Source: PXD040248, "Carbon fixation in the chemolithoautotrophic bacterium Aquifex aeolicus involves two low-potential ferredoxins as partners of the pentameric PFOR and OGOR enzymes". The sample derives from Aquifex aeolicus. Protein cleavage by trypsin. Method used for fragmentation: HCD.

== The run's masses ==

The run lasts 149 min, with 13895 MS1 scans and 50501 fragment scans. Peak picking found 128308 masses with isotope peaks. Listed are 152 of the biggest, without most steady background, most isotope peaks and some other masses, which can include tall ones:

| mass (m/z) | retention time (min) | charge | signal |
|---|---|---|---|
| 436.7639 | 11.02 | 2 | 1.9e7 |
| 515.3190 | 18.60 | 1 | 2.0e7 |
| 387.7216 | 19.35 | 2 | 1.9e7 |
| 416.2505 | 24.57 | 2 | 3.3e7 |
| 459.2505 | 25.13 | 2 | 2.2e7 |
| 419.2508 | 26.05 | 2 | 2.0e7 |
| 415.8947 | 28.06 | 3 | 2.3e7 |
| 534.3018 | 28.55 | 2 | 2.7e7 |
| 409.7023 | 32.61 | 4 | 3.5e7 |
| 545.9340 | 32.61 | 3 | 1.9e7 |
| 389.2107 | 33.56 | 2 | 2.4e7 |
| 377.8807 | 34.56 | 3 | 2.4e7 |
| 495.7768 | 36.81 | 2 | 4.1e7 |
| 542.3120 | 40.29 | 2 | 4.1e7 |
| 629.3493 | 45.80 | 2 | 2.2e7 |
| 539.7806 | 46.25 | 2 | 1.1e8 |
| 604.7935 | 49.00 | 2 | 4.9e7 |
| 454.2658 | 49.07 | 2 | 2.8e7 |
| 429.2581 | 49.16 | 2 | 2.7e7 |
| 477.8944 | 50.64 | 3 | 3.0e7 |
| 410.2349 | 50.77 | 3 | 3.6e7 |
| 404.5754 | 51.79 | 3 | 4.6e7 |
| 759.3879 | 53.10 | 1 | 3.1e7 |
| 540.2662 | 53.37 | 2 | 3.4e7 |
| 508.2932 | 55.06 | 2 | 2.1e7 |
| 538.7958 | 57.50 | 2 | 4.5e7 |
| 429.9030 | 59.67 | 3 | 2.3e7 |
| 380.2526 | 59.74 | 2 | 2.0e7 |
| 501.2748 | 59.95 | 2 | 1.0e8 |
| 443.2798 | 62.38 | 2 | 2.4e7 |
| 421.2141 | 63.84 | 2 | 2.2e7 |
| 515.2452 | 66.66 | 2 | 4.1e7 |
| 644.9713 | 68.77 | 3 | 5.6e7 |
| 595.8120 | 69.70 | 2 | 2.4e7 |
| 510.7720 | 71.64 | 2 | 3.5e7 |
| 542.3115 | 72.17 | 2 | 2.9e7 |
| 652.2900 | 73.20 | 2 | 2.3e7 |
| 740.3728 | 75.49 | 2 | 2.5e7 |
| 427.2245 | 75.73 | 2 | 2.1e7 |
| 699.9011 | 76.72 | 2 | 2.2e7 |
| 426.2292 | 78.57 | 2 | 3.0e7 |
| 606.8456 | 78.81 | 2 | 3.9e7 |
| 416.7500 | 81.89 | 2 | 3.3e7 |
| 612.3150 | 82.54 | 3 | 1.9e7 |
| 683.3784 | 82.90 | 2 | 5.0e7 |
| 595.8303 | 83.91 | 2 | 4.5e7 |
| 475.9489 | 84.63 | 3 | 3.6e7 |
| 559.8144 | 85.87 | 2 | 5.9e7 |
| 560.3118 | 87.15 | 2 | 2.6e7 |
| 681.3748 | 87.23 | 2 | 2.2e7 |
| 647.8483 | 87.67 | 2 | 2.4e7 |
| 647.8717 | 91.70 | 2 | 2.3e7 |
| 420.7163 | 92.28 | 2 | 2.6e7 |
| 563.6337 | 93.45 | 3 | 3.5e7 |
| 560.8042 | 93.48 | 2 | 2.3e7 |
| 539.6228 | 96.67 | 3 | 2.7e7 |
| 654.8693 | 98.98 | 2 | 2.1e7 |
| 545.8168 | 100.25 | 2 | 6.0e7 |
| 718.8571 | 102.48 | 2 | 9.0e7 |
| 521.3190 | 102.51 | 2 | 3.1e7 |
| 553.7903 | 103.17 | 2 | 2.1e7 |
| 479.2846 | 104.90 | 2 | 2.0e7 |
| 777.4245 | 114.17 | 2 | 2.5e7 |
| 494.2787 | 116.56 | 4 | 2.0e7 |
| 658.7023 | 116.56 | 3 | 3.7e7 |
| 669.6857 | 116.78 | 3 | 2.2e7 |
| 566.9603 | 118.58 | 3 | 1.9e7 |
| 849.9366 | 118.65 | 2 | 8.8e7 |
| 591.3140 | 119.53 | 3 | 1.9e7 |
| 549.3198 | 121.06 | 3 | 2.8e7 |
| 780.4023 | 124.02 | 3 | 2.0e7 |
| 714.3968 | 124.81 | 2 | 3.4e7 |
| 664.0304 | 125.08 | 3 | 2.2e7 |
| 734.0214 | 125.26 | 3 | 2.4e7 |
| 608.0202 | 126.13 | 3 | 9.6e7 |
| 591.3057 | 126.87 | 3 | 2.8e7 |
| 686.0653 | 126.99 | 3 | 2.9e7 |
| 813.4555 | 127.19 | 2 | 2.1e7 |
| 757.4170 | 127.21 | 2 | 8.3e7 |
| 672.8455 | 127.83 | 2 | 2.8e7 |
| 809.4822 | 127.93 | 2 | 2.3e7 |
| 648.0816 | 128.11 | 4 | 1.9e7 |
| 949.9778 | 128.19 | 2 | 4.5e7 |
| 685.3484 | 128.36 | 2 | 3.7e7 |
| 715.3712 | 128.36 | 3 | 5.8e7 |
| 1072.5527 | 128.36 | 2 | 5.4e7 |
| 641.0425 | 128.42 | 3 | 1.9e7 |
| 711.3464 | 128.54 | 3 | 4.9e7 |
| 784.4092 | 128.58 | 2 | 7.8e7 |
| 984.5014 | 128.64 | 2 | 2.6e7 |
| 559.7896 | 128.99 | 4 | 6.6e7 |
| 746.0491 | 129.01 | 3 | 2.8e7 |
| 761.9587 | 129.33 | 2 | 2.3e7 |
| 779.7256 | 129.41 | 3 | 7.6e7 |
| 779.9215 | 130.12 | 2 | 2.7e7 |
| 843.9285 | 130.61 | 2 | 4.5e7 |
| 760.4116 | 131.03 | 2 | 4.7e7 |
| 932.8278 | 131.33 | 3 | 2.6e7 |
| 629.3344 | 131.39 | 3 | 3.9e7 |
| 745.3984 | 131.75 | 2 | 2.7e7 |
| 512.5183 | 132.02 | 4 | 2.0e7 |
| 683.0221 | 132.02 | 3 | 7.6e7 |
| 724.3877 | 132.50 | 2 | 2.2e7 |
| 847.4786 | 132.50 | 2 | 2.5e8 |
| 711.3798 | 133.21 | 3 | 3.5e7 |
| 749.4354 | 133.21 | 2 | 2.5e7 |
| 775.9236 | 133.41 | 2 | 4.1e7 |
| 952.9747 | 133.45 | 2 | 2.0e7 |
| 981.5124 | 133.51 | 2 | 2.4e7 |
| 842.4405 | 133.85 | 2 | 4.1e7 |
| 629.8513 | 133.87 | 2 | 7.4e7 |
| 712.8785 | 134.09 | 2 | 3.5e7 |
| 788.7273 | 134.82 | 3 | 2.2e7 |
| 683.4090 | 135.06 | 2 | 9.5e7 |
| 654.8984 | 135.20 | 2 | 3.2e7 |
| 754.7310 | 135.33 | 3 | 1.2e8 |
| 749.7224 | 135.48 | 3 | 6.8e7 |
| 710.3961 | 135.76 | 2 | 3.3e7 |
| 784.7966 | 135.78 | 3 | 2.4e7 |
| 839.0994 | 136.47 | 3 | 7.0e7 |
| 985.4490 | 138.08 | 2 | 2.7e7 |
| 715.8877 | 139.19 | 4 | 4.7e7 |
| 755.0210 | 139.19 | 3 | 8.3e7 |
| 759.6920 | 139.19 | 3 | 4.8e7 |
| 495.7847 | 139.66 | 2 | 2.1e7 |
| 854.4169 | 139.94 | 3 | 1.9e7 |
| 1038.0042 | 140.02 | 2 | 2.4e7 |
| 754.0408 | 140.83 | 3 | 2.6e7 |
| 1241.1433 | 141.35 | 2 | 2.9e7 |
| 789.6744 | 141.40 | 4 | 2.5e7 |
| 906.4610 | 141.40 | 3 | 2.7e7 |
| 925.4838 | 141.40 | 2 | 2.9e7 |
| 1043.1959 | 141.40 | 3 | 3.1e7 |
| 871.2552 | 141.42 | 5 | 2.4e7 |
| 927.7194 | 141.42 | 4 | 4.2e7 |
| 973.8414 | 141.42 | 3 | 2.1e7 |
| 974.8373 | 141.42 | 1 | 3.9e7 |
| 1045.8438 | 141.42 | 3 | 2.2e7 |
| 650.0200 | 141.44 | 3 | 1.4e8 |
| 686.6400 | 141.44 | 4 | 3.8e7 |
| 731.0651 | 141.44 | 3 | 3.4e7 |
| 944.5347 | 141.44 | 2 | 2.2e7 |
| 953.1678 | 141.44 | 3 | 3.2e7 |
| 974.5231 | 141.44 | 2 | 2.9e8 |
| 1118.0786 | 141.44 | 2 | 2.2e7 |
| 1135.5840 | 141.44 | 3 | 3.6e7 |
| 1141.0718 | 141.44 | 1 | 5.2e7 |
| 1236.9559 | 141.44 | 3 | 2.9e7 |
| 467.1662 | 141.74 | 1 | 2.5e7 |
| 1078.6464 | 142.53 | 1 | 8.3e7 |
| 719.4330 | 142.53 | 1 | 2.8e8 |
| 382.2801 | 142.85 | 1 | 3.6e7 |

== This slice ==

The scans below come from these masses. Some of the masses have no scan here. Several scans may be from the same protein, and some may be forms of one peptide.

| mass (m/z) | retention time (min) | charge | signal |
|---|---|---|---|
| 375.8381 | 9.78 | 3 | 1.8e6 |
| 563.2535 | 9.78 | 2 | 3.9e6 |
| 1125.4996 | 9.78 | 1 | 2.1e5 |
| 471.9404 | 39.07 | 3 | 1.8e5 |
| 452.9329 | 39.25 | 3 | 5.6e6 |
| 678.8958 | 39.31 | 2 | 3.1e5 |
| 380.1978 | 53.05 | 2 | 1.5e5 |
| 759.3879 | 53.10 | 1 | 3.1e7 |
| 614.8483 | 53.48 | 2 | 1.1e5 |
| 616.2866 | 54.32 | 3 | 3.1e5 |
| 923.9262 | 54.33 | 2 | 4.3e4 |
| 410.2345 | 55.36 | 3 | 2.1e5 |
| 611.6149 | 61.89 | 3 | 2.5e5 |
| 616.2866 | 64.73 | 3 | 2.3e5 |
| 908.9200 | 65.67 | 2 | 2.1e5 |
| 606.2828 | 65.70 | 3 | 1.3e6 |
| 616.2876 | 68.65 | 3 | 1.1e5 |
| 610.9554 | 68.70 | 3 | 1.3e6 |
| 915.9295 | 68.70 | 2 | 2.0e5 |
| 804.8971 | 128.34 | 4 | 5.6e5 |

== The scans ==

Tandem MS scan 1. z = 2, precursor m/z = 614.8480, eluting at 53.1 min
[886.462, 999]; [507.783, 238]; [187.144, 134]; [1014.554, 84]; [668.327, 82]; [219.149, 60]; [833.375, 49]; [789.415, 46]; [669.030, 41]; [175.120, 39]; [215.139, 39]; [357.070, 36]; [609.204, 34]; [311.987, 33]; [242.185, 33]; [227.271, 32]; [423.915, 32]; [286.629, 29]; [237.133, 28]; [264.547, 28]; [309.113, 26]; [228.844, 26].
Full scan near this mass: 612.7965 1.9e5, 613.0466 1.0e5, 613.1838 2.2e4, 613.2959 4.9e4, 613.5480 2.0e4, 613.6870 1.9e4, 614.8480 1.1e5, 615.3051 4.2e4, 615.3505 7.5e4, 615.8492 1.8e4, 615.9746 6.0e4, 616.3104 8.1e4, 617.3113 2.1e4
Assignments: 175.120 y1 | 187.144 a2 | 215.139 b2 | 242.185 int. LK | 507.783 y9 2+ | 789.415 y7 | 886.462 y8 | 1014.554 y9
Proposed peptide: TLKPSEELVGR
Certainty: 0.90

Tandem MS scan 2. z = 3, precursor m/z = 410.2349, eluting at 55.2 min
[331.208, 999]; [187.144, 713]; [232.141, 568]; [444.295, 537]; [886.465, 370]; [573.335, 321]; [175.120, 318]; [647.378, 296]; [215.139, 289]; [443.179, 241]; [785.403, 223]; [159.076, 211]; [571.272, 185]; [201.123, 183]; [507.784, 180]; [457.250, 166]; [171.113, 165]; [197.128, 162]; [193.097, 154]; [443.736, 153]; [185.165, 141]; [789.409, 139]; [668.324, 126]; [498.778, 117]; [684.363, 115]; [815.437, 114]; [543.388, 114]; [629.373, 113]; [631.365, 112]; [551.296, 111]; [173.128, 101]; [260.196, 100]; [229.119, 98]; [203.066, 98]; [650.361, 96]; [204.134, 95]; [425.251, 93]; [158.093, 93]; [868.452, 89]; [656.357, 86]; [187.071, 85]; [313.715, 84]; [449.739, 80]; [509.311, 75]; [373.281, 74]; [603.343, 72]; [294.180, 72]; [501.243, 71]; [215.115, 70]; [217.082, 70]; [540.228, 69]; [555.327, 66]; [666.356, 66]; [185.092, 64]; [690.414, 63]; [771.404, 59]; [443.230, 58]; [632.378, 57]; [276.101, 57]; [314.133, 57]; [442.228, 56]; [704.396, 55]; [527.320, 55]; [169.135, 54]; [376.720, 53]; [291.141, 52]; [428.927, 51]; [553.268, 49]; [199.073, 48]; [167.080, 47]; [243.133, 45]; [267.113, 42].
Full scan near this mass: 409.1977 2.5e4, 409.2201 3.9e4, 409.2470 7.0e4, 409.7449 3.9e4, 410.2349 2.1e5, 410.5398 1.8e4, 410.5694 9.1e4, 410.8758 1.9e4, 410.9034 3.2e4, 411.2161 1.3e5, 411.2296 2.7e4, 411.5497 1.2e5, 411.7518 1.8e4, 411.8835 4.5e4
Same neutral mass as scan 1, in a different charge state, but 2 min later. Shared peaks include that scan's b2, y1, y7, y8 and y9 2+.
Assignments: 158.093 y1-NH3 | 167.080 int. PS-H2O | 175.120 y1 | 185.092 int. PS | 187.144 a2 | 197.128 b2-H2O | 199.073 int. SE-H2O | 215.115 y2-NH3 | 215.139 b2 | 217.082 int. SE | 232.141 y2 | 243.133 int. EL | 314.133 int. PSE | 331.208 y3 | 442.228 int. KPSE | 443.179 int. PSEE | 443.736 y8 2+ | 444.295 y4 | 498.778 y9-H2O 2+ | 507.784 y9 2+ | 509.311 b5-H2O | 527.320 b5 | 555.327 y5-H2O | 573.335 y5 | 656.357 b6 | 684.363 y6-H2O | 771.404 y7-H2O | 785.403 b7 | 789.409 y7 | 868.452 y8-H2O | 886.465 y8
Proposed peptide: TLKPSEELVGR
Certainty: 0.99

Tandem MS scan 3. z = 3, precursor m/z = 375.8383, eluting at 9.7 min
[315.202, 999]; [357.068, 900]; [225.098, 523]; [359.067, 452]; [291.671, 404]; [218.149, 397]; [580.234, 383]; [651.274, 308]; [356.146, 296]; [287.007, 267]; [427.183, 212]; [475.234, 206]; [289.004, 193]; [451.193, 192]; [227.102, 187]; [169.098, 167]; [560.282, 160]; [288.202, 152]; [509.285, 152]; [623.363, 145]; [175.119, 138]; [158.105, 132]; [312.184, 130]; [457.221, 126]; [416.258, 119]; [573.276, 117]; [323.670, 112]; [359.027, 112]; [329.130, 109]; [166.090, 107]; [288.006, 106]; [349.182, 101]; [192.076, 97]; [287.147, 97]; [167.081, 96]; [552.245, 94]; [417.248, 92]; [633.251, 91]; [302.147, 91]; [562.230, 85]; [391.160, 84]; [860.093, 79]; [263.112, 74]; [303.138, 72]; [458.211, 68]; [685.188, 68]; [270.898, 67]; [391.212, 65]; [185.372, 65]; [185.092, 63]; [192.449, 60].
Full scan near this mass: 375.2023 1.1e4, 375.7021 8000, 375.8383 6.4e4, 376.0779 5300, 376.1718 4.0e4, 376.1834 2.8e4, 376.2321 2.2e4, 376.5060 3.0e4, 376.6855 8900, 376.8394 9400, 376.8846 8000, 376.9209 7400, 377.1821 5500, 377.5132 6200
Assignments: 158.105 y3 2+ | 218.149 y2 | 225.098 b2 | 315.202 y3 | 329.130 int. AC(cam)P | 356.146 int. PEE | 427.183 int. PEEA | 451.193 b4 | 457.221 y4-H2O | 475.234 y4 | 562.230 b5-H2O | 580.234 b5 | 651.274 b6
Proposed peptide: SHPEEAC(cam)PAK
Certainty: 0.99

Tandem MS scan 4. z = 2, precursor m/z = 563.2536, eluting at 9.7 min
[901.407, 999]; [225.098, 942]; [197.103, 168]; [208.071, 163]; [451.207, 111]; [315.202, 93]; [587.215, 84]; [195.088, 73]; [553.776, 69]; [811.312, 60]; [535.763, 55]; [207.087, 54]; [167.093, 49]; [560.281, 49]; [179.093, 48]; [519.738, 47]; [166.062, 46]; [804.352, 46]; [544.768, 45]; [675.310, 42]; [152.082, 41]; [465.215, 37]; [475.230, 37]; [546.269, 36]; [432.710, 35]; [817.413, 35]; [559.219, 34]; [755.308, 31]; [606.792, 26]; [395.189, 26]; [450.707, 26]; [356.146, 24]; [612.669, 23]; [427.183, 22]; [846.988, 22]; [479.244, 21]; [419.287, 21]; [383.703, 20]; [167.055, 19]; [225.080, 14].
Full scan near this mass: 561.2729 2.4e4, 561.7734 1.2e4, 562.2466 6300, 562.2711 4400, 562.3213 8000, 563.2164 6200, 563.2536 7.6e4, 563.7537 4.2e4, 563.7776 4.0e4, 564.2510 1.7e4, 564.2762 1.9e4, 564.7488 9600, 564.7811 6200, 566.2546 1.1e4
Same neutral mass as scan 3, at another charge and at about the same time. Shared peaks include scan 3's b2, y3 and y4.
Assignments: 197.103 a2 | 207.087 b2-H2O | 225.098 b2 | 315.202 y3 | 356.146 int. PEE | 427.183 int. PEEA | 451.207 y8 2+ | 475.230 y4 | 519.738 y9 2+ | 546.269 y5 | 587.215 int. PEEAC(cam) | 675.310 y6 | 804.352 y7 | 811.312 b7 | 901.407 y8
Proposed peptide: SHPEEAC(cam)PAK
Certainty: 0.99

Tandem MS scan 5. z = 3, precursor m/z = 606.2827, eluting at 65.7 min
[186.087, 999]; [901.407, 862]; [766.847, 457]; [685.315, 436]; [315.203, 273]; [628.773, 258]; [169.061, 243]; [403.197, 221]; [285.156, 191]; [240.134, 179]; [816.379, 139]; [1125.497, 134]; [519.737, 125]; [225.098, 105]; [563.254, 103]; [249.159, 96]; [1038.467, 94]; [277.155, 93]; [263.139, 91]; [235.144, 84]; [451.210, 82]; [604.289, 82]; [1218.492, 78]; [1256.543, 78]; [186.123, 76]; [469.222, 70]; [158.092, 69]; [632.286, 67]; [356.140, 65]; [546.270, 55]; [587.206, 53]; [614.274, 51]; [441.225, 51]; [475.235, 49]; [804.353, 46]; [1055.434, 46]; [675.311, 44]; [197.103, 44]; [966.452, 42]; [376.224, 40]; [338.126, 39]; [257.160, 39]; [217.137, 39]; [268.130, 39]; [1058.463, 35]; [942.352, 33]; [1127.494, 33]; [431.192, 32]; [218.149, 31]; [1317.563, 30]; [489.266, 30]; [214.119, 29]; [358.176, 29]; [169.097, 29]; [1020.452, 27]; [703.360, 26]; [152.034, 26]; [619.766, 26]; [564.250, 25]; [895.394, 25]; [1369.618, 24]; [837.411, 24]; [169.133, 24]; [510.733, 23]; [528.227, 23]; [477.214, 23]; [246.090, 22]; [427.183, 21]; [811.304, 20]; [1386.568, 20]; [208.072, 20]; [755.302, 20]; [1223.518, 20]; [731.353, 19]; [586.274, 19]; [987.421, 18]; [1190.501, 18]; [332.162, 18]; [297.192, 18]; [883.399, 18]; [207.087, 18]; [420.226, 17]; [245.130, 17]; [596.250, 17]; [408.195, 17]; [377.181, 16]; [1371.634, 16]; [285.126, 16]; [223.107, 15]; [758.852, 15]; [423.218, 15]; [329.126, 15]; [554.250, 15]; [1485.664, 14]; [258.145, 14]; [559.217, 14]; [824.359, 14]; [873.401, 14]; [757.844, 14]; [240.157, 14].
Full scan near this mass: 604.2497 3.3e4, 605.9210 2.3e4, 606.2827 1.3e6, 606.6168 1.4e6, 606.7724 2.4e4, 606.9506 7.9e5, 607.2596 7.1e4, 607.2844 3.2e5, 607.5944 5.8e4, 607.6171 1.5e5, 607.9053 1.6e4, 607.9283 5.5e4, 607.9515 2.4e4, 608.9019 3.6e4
Relative to scan 3, the neutral mass is about 691.33 Da heavier. Shared peaks include scan 3's y2, y3 and y4.
Assignments: 158.092 a2 | 169.061 b2-NH3 | 169.097 int. PA | 186.087 b2 | 186.123 int. NV-CO | 197.103 int. SH-CO | 207.087 int. SH-H2O | 214.119 int. NV | 217.137 int. LM-CO | 218.149 y2 | 225.098 int. SH | 235.144 int. VY-CO | 245.130 int. LM | 249.159 int. YL-CO | 257.160 a3 | 263.139 int. VY | 268.130 b3-NH3 | 277.155 int. YL | 285.156 b3 | 297.192 y3-H2O | 315.203 y3 | 329.126 int. AC(cam)P | 332.162 int. LMS | 338.126 int. MSH-H2O | 356.140 int. MSH | 376.224 int. VYL | 377.181 int. NVY | 408.195 int. YLM | 427.183 int. PEEA | 431.192 b4-NH3 | 451.210 y8 2+ | 469.222 int. LMSH | 475.235 y4 | 510.733 y9-H2O 2+ | 519.737 y9 2+ | 546.270 y5 | 554.250 y10-H2O 2+ | 563.254 y10 2+ | 619.766 y11-H2O 2+ | 628.773 y11 2+ | 675.311 y6 | 685.315 y12 2+ | 757.844 y13-H2O 2+ | 766.847 y13 2+ | 804.353 y7 | 816.379 y14 2+ | 873.401 y15 2+ | 883.399 y8-H2O | 901.407 y8 | 1020.452 y9-H2O | 1038.467 y9 | 1125.497 y10 | 1256.543 y11 | 1369.618 y12
Proposed peptide: ANVYLMSHPEEAC(cam)PAK
Certainty: 0.99

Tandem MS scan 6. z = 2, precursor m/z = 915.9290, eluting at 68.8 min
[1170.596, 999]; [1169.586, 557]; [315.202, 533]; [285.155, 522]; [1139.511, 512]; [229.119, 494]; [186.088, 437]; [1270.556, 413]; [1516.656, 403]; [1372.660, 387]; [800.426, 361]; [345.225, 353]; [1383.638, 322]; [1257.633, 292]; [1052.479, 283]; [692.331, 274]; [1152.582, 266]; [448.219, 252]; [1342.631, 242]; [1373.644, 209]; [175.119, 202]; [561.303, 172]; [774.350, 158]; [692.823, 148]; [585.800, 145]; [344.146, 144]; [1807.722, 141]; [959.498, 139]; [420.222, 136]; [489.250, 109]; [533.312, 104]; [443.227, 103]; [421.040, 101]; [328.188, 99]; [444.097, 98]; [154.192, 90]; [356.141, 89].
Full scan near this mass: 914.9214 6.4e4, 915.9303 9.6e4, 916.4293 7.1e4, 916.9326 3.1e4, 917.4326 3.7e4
Compared with scan 5, the neutral mass is about 14.02 Da heavier. Recurring here: that scan's b2, b3 and y3. Shifted by that mass: that scan's y4 to 489.250, y9 to 1052.479, y10 to 1139.511, y11 to 1270.556, y12 to 1383.638.
Assignments: 186.088 b2 | 285.155 b3 | 315.202 y3 | 356.141 int. MSH | 420.222 a4 | 448.219 b4 | 489.250 y4 | 533.312 a5 | 561.303 b5 | 1052.479 y9 | 1139.511 y10 | 1270.556 y11 | 1383.638 y12 | 1516.656 b13
Proposed peptide: ANVYLMSHPEEAC(pam)PAK
Certainty: 0.70
Other possibilities: none of these (prob. 0.30)

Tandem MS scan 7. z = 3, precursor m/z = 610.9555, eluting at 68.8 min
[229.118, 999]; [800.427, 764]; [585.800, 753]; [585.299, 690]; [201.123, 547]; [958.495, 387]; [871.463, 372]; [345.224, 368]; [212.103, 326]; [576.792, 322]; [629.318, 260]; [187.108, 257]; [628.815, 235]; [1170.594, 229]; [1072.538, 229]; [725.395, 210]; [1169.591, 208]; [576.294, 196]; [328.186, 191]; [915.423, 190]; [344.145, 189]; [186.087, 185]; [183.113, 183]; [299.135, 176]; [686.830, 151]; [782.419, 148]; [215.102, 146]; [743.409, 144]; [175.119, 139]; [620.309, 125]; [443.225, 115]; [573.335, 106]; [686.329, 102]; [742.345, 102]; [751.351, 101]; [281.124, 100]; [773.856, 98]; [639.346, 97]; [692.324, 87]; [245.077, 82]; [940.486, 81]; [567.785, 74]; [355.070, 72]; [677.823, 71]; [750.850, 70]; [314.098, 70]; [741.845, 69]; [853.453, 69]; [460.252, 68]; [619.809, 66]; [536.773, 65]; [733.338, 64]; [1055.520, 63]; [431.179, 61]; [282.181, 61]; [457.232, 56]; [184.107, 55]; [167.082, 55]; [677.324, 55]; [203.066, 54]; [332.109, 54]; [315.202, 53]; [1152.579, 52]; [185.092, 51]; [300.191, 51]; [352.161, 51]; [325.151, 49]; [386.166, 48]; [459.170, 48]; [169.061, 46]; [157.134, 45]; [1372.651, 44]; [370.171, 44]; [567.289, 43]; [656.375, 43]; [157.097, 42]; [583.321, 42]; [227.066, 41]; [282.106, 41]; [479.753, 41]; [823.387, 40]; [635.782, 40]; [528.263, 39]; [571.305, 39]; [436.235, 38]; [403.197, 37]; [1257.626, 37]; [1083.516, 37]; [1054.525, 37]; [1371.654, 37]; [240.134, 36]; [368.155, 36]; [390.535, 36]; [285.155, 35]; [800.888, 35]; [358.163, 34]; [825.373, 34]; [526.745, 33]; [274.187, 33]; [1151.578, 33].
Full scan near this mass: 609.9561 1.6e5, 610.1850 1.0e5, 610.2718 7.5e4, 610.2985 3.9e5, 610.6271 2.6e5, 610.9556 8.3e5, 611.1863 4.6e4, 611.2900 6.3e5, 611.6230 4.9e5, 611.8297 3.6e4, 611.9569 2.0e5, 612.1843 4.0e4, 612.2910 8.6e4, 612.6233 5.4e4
Assignments: 169.061 b2-NH3 | 186.087 b2 | 201.123 y2-NH3 | 285.155 b3 | 315.202 y3 | 526.745 y9 2+ | 635.782 y11 2+ | 692.324 y12 2+ | 773.856 y13 2+ | 823.387 y14 2+ | 915.423 y8
Proposed peptide: ANVYLMSHPE(me)EAC(cam)PAK
Certainty: 0.20
Other possibilities: ANVYLMSHPEE(me)AC(cam)PAK (prob. 0.20); none of these (prob. 0.60)

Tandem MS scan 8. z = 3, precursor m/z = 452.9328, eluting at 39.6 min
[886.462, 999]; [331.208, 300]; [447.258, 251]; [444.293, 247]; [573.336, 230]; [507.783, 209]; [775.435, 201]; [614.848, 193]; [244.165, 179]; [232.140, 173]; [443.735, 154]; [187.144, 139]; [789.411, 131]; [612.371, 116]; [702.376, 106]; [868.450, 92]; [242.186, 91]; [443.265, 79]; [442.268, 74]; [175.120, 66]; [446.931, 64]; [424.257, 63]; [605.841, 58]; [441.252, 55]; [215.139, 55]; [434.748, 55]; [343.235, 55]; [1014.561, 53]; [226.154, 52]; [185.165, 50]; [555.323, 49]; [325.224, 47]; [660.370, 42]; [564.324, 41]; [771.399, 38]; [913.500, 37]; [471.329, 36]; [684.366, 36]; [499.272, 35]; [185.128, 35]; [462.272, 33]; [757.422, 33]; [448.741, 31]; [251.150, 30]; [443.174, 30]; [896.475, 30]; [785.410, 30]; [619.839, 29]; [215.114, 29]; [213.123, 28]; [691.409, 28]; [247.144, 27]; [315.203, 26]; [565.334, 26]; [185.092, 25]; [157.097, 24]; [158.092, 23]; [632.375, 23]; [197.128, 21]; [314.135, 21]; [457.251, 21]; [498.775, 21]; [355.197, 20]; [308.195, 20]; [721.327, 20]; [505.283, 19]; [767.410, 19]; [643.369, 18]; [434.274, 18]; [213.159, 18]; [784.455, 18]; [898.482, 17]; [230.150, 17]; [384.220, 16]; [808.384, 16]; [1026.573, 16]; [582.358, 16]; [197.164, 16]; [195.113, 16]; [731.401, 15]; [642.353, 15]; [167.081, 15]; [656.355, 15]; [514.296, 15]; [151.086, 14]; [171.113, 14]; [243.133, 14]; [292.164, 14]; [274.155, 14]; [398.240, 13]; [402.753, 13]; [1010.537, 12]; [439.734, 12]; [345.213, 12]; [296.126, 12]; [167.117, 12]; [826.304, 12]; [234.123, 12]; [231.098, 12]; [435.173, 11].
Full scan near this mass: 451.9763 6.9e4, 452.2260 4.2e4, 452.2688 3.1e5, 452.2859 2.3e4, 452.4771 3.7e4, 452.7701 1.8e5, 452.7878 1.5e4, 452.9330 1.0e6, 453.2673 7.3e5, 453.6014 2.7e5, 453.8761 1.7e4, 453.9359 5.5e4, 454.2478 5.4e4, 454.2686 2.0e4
Compared with scan 2, the neutral mass is about 128.09 Da heavier. Recurring here: that scan's y2, y3, y4, y5, y7, y8, y8 2+ and y9 2+. Moved by the same mass: scan 2's b2 to 343.235 (b3 here), b6 to 784.455 (b7 here), b7 to 913.500 (b8 here).
Assignments: 157.097 int. VG | 158.092 y1-NH3 | 167.081 int. PS-H2O | 175.120 y1 | 185.092 int. PS | 185.165 int. LV-CO | 187.144 int. TL-CO | 197.128 int. TL-H2O | 213.123 b2-NH3 | 213.159 int. LV | 215.114 y2-NH3 | 215.139 int. TL | 226.154 int. KP | 230.150 b2 | 232.140 y2 | 242.186 int. LK | 243.133 int. EL | 296.126 int. PSE-H2O | 314.135 int. PSE | 325.224 b3-H2O | 331.208 y3 | 343.235 b3 | 384.220 b7-NH3 2+ | 443.174 int. PSEE | 443.735 y8 2+ | 444.293 y4 | 446.931 prec-H2O 3+ | 447.258 prec-NH3 3+ | 448.741 b8-NH3 2+ | 457.251 b8 2+ | 471.329 b4 | 498.775 y9-H2O 2+ | 499.272 y9-NH3 2+ | 505.283 b9-NH3 2+ | 507.783 y9 2+ | 555.323 y5-H2O | 564.324 y10 2+ | 573.336 y5 | 605.841 y11-H2O 2+ | 614.848 y11 2+ | 684.366 y6-H2O | 702.376 y6 | 771.399 y7-H2O | 784.455 b7 | 789.411 y7 | 868.450 y8-H2O | 886.462 y8 | 896.475 b8-NH3 | 913.500 b8 | 1014.561 y9 | 1026.573 b9
Proposed peptide: KTLKPSEELVGR
Certainty: 0.99
Looks chimeric with: KYGIPTPK, 2+, precursor 452.27. Ions: 244.165 y2 | 292.164 b2 | 345.213 y3 | 442.268 y4 | 462.272 b4 | 612.371 y6 | 660.370 b6 | 757.422 b7 | 775.435 y7

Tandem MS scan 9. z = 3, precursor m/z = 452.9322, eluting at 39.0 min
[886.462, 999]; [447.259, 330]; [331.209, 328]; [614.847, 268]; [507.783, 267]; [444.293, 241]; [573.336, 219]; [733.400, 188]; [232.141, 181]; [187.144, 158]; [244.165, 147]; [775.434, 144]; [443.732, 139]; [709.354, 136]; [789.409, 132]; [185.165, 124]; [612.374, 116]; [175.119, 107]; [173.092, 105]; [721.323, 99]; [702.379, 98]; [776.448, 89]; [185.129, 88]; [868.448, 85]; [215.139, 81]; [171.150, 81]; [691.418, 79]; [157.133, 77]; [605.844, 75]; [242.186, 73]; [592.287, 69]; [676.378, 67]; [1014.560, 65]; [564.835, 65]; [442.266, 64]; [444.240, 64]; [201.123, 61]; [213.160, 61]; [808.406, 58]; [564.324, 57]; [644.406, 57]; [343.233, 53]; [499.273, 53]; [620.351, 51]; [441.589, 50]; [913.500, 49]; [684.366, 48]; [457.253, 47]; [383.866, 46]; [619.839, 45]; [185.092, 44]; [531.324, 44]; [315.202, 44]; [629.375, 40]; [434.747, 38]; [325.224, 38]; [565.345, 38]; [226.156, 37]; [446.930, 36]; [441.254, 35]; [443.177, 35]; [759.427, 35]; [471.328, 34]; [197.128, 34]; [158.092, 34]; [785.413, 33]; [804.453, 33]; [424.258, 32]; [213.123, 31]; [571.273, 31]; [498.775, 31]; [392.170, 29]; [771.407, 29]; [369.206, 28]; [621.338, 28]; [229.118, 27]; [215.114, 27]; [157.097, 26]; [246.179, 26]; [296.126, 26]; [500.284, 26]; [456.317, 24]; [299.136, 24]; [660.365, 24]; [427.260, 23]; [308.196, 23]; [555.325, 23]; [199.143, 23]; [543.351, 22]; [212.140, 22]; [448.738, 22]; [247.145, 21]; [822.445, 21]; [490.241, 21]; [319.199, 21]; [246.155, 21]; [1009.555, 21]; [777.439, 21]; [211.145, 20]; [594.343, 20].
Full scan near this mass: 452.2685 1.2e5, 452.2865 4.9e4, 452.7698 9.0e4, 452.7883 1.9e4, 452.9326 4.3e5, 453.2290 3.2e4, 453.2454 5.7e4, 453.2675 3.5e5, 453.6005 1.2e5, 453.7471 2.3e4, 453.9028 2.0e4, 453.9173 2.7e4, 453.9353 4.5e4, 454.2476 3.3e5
Same precursor as scan 8. The peaks in common include that scan's y6, y7, y8, y8 2+, y9, y9 2+, y10 2+ and y11 2+.
Assignments: 157.097 int. VG | 158.092 y1-NH3 | 175.119 y1 | 185.092 int. PS | 185.165 int. LV-CO | 187.144 int. TL-CO | 197.128 int. TL-H2O | 212.140 b2-H2O | 213.123 b2-NH3 | 213.160 int. LV | 215.114 y2-NH3 | 215.139 int. TL | 226.156 int. KP | 232.141 y2 | 242.186 int. LK | 325.224 b3-H2O | 331.209 y3 | 343.233 b3 | 443.177 int. PSEE | 443.732 y8 2+ | 444.293 y4 | 446.930 prec-H2O 3+ | 447.259 prec-NH3 3+ | 448.738 b8-NH3 2+ | 457.253 b8 2+ | 471.328 b4 | 498.775 y9-H2O 2+ | 499.273 y9-NH3 2+ | 507.783 y9 2+ | 555.325 y5-H2O | 564.324 y10 2+ | 573.336 y5 | 605.844 y11-H2O 2+ | 614.847 y11 2+ | 684.366 y6-H2O | 702.379 y6 | 771.407 y7-H2O | 789.409 y7 | 868.448 y8-H2O | 886.462 y8 | 913.500 b8 | 1009.555 b9-NH3 | 1014.560 y9
Proposed peptide: KTLKPSEELVGR
Certainty: 0.99

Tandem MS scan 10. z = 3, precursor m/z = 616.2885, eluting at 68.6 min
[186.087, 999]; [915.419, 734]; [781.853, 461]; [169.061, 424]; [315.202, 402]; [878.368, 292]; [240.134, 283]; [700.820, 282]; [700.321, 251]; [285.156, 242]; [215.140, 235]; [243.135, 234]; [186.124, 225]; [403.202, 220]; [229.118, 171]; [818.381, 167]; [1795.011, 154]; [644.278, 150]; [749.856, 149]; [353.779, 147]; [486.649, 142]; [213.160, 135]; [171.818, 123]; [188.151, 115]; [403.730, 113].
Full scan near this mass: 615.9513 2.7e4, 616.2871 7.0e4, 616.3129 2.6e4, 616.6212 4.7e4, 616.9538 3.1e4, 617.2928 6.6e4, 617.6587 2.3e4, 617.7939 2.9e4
Assignments: 169.061 b2-NH3 | 186.087 b2 | 285.156 b3 | 315.202 y3 | 700.321 y12 2+ | 700.820 y12 2+ 13C | 749.856 y13-CH4SO 2+ | 781.853 y13 2+ | 915.419 y8
Proposed peptide: ANVYLM(ox)SHPEEAC(pam)PAK
Certainty: 0.35
Other possibilities: none of these (prob. 0.65)

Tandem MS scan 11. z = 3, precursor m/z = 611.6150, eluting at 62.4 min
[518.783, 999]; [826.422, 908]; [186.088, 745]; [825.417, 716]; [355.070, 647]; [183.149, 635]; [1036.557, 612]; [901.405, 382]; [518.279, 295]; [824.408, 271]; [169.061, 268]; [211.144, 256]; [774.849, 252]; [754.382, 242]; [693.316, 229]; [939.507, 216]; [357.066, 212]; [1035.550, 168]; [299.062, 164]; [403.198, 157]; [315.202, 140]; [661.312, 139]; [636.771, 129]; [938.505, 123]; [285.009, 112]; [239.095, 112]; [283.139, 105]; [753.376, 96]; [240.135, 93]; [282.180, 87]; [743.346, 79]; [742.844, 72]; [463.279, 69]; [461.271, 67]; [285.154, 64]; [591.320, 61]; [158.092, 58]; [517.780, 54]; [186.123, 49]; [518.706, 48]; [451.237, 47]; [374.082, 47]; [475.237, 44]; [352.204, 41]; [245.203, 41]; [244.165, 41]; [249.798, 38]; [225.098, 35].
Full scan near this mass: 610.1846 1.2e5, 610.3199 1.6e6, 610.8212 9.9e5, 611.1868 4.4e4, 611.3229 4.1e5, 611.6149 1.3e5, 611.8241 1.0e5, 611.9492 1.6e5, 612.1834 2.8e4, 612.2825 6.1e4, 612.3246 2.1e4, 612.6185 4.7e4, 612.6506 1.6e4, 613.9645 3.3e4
Relative to scan 5, this peptide measures about 16.00 Da heavier. Shared peaks include scan 5's b2, b3, y3, y4 and y8. Shifted by that mass, divided by the ion's charge: scan 5's y11 2+ to 636.771, y12 2+ to 693.316, y13 2+ to 774.849.
Assignments: 158.092 a2 | 169.061 b2-NH3 | 186.088 b2 | 285.154 b3 | 315.202 y3 | 475.237 y4 | 636.771 y11 2+ | 661.312 y12-CH4SO 2+ | 693.316 y12 2+ | 742.844 y13-CH4SO 2+ | 743.346 y13-CH4SO 2+ 13C | 774.849 y13 2+ | 901.405 y8
Proposed peptide: ANVYLM(ox)SHPEEAC(cam)PAK
Certainty: 0.90

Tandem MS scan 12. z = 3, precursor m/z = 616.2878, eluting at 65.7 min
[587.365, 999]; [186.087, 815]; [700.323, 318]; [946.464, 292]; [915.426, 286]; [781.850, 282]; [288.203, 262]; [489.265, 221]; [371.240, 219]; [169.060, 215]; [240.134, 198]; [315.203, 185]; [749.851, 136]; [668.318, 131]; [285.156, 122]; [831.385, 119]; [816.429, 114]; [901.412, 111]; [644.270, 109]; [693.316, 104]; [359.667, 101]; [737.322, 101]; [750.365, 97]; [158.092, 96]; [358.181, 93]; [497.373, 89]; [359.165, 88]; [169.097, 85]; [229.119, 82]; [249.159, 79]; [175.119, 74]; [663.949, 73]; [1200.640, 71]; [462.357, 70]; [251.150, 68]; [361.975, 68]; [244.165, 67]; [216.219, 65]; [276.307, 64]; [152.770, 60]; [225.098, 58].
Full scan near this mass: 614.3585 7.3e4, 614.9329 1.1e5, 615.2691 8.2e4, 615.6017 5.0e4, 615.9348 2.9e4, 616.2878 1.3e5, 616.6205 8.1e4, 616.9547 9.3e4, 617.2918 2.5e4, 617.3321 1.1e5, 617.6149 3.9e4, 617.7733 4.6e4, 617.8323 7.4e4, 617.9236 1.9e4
Assignments: 158.092 a2 | 169.060 b2-NH3 | 186.087 b2 | 285.156 b3 | 315.203 y3 | 668.318 y12-CH4SO 2+ | 700.323 y12 2+ | 749.851 y13-CH4SO 2+ | 781.850 y13 2+ | 831.385 y14 2+ | 915.426 y8
Proposed peptide: ANVYLM(ox)SHPE(me)EAC(cam)PAK
Certainty: 0.20
Other possibilities: ANVYLM(ox)SHPEE(me)AC(cam)PAK (prob. 0.20); none of these (prob. 0.60)

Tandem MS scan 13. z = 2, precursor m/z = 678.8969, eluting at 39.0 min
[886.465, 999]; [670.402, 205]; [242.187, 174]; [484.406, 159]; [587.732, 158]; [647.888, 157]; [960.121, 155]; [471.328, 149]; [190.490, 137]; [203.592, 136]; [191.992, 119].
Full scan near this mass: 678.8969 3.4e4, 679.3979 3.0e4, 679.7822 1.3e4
Assignments: 242.187 int. LK | 471.328 b4 | 886.465 y8
Proposed peptide: KTLKPSEELVGR
Certainty: 0.60
Other possibilities: none of these (prob. 0.40)

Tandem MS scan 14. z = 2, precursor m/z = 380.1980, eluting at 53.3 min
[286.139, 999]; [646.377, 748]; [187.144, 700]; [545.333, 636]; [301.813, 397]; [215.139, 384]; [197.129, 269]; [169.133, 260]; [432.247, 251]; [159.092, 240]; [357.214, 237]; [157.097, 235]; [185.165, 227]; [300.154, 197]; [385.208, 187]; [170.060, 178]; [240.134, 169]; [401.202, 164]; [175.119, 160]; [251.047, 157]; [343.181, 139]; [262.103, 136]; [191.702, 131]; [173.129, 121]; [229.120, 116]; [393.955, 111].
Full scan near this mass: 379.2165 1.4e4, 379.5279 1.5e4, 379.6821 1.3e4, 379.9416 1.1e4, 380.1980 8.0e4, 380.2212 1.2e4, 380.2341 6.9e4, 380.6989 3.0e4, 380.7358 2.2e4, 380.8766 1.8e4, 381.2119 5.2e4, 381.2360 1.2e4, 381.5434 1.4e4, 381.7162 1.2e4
Assignments: 157.097 b2 | 262.103 y2 | 286.139 b3 | 357.214 a4 | 385.208 b4
Proposed peptide: VGEVLNE
Certainty: 0.95

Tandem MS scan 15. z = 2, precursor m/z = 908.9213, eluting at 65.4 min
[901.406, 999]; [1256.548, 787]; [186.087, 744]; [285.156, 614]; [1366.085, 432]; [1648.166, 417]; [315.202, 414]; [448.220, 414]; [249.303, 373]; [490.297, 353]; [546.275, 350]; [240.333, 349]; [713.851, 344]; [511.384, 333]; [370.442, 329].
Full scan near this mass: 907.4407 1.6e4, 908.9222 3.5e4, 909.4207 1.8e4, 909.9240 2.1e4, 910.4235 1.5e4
Same neutral mass as scan 5, in a different charge state and at about the same time. The peaks in common include scan 5's b2, b3, y3, y5, y8 and y11.
Assignments: 186.087 b2 | 285.156 b3 | 315.202 y3 | 448.220 b4 | 546.275 y5 | 901.406 y8 | 1256.548 y11
Proposed peptide: ANVYLMSHPEEAC(cam)PAK
Certainty: 0.90

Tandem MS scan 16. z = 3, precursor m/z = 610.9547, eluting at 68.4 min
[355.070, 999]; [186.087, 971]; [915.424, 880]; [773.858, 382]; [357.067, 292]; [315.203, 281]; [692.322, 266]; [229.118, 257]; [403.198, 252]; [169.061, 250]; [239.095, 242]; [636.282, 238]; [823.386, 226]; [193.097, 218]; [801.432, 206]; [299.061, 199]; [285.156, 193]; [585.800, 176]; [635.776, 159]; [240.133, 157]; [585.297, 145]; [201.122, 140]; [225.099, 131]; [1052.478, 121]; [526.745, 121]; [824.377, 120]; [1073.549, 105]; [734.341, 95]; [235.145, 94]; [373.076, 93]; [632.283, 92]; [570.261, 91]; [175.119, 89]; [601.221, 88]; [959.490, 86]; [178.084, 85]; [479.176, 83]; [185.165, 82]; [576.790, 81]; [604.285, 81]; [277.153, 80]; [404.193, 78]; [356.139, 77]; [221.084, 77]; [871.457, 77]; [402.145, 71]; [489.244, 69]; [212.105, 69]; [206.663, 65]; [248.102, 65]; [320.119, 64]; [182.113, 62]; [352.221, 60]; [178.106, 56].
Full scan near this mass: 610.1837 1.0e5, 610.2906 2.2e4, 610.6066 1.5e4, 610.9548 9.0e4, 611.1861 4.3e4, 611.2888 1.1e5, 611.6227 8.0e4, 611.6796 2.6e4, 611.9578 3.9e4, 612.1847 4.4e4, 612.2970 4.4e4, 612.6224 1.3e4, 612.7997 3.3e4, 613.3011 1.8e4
Compared with scan 15, this peptide measures about 14.01 Da heavier. Recurring here: that scan's b2, b3 and y3. Shifted by that mass: scan 15's y8 to 915.424.
Assignments: 169.061 b2-NH3 | 186.087 b2 | 201.122 y2-NH3 | 225.099 int. SH | 277.153 int. YL | 285.156 b3 | 315.203 y3 | 356.139 int. MSH | 489.244 y4 | 526.745 y9 2+ | 570.261 y10 2+ | 635.776 y11 2+ | 636.282 b11 2+ | 692.322 y12 2+ | 773.858 y13 2+ | 823.386 y14 2+ | 915.424 y8 | 1052.478 y9
Proposed peptide: ANVYLMSHPEEAC(pam)PAK
Certainty: 0.85
Other possibilities: none of these (prob. 0.15)

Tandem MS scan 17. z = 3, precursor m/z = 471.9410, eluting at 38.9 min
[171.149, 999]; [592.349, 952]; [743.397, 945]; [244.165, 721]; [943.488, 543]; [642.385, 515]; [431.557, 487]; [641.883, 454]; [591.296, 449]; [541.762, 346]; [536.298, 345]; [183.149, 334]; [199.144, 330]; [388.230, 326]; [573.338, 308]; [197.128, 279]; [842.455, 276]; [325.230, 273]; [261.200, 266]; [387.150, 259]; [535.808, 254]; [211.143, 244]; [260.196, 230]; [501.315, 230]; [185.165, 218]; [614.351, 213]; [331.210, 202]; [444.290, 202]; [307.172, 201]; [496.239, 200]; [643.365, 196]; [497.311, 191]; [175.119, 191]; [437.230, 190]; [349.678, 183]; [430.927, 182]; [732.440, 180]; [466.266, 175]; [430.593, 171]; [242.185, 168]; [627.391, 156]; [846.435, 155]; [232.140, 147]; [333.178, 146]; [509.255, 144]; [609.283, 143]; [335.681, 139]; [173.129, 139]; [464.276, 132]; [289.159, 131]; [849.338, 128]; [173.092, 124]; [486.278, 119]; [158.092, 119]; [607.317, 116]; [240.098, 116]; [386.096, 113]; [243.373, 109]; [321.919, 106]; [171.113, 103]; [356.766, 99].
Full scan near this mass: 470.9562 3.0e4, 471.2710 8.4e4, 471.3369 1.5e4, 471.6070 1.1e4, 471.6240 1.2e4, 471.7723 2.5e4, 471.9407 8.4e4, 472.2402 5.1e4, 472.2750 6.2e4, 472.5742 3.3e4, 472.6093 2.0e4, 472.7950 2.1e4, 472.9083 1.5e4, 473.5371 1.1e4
Relative to scan 8, this peptide measures about 57.02 Da heavier. Shared peaks include scan 8's y1, y2, y3, y4 and y5. Shifted by that mass, divided by the ion's charge: that scan's y7 to 846.435, y8 to 943.488, y9 2+ to 536.298, y11 2+ to 643.365.
Assignments: 158.092 y1-NH3 | 175.119 y1 | 232.140 y2 | 325.230 b3-H2O | 331.210 y3 | 444.290 y4 | 466.266 prec-NH3 3+ | 536.298 y9 2+ | 573.338 y5 | 643.365 y11 2+ | 846.435 y7 | 943.488 y8
Proposed peptide: KTLKPSE(cam)ELVGR
Certainty: 0.70
Other possibilities: none of these (prob. 0.30)

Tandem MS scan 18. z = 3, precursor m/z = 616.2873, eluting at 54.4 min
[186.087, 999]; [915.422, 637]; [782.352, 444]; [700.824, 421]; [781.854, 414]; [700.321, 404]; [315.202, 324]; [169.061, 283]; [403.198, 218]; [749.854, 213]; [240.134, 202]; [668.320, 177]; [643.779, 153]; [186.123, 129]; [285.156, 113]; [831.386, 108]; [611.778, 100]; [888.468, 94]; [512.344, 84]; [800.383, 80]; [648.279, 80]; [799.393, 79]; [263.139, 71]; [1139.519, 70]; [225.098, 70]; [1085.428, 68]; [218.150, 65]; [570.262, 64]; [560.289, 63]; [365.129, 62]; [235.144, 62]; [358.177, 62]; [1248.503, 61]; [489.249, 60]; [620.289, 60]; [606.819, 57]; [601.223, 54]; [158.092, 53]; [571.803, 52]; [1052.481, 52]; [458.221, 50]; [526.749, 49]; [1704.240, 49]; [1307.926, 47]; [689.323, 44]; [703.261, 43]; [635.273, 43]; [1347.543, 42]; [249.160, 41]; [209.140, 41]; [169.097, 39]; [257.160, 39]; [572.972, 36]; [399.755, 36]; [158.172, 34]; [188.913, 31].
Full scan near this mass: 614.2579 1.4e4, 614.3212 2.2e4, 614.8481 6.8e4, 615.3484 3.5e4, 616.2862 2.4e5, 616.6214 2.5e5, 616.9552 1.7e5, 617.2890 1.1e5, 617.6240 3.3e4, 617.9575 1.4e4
Compared with scan 11, this peptide measures about 14.02 Da heavier. Recurring here: that scan's b2, b3 and y3. Moved by the same mass, divided by the ion's charge: that scan's y4 to 489.249, y8 to 915.422, y11 2+ to 643.779, y12 2+ to 700.321, y13 2+ to 781.854.
Assignments: 158.092 a2 | 169.061 b2-NH3 | 169.097 int. PA | 186.087 b2 | 218.150 y2 | 225.098 int. SH | 235.144 int. VY-CO | 257.160 a3 | 263.139 int. VY | 285.156 b3 | 315.202 y3 | 458.221 y8 2+ | 489.249 y4 | 526.749 y9 2+ | 560.289 y5 | 570.262 y10 2+ | 611.778 y11-CH4SO 2+ | 643.779 y11 2+ | 668.320 y12-CH4SO 2+ | 689.323 y6 | 700.321 y12 2+ | 700.824 y12 2+ 13C | 749.854 y13-CH4SO 2+ | 781.854 y13 2+ | 782.352 y13 2+ 13C | 799.393 y14-CH4SO 2+ | 831.386 y14 2+ | 915.422 y8 | 1052.481 y9 | 1139.519 y10
Proposed peptide: ANVYLM(ox)SHPEEAC(pam)PAK
Certainty: 0.90

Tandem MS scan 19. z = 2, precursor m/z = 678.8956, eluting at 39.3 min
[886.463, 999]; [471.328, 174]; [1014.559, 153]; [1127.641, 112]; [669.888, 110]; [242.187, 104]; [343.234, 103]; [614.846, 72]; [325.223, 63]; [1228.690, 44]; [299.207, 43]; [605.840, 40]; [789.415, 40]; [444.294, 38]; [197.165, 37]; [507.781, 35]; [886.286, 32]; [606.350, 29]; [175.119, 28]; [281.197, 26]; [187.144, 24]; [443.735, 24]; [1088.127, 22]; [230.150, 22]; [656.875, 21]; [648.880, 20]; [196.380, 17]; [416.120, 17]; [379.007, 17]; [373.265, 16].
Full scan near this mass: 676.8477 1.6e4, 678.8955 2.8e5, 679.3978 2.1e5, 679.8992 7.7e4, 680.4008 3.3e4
The same neutral mass as scan 8, in a different charge state and at about the same time. Recurring here: scan 8's y1, y4, y7, y8, y8 2+, y9, y9 2+ and y11 2+.
Assignments: 175.119 y1 | 230.150 b2 | 242.187 int. LK | 325.223 b3-H2O | 343.234 b3 | 443.735 y8 2+ | 444.294 y4 | 471.328 b4 | 507.781 y9 2+ | 605.840 y11-H2O 2+ | 614.846 y11 2+ | 669.888 prec-H2O 2+ | 789.415 y7 | 886.463 y8 | 1014.559 y9 | 1127.641 y10 | 1228.690 y11
Proposed peptide: KTLKPSEELVGR
Certainty: 0.99

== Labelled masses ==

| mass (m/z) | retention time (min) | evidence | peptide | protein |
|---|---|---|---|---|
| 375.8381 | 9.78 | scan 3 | SHPEEAC(cam)PAK | ahpC1 |
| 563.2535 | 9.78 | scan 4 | SHPEEAC(cam)PAK | ahpC1 |
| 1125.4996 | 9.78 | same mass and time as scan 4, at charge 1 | SHPEEAC(cam)PAK | ahpC1 |
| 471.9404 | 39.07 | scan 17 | KTLKPSE(cam)ELVGR (uncertain) | ahpC1, if the peptide is right |
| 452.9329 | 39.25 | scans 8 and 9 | KTLKPSEELVGR | ahpC1 |
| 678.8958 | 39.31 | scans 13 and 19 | KTLKPSEELVGR | ahpC1 |
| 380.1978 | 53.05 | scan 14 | VGEVLNE | ahpC1 |
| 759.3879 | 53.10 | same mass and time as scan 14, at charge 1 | VGEVLNE | ahpC1 |
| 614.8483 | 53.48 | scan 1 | TLKPSEELVGR | ahpC1 |
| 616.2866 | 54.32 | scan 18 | ANVYLM(ox)SHPEEAC(pam)PAK | ahpC1 |
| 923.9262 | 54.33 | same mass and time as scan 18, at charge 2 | ANVYLM(ox)SHPEEAC(pam)PAK | ahpC1 |
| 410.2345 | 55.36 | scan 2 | TLKPSEELVGR | ahpC1 |
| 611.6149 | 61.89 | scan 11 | ANVYLM(ox)SHPEEAC(cam)PAK | ahpC1 |
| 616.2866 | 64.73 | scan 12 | ANVYLM(ox)SHPE(me)EAC(cam)PAK (only a guess) | ahpC1, if the peptide is right |
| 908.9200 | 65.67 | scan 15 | ANVYLMSHPEEAC(cam)PAK | ahpC1 |
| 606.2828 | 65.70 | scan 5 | ANVYLMSHPEEAC(cam)PAK | ahpC1 |
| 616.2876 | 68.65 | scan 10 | ANVYLM(ox)SHPEEAC(pam)PAK (only a guess) | ahpC1, if the peptide is right |
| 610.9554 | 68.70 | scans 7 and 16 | ANVYLMSHPEEAC(pam)PAK | ahpC1 |
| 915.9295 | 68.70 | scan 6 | ANVYLMSHPEEAC(pam)PAK (uncertain) | ahpC1, if the peptide is right |
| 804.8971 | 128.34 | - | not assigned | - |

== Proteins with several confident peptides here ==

- Scans 1, 2, 3, 4, 5, 8, 9, 11, 14, 15, 16, 18 and 19: 5 peptides of Alkyl hydroperoxide reductase C (ahpC1, O66779). These scans cover residues 172-187 and 193-211 of its 211 residues. Scans 6, 7, 10, 12, 13 and 17 may belong here too.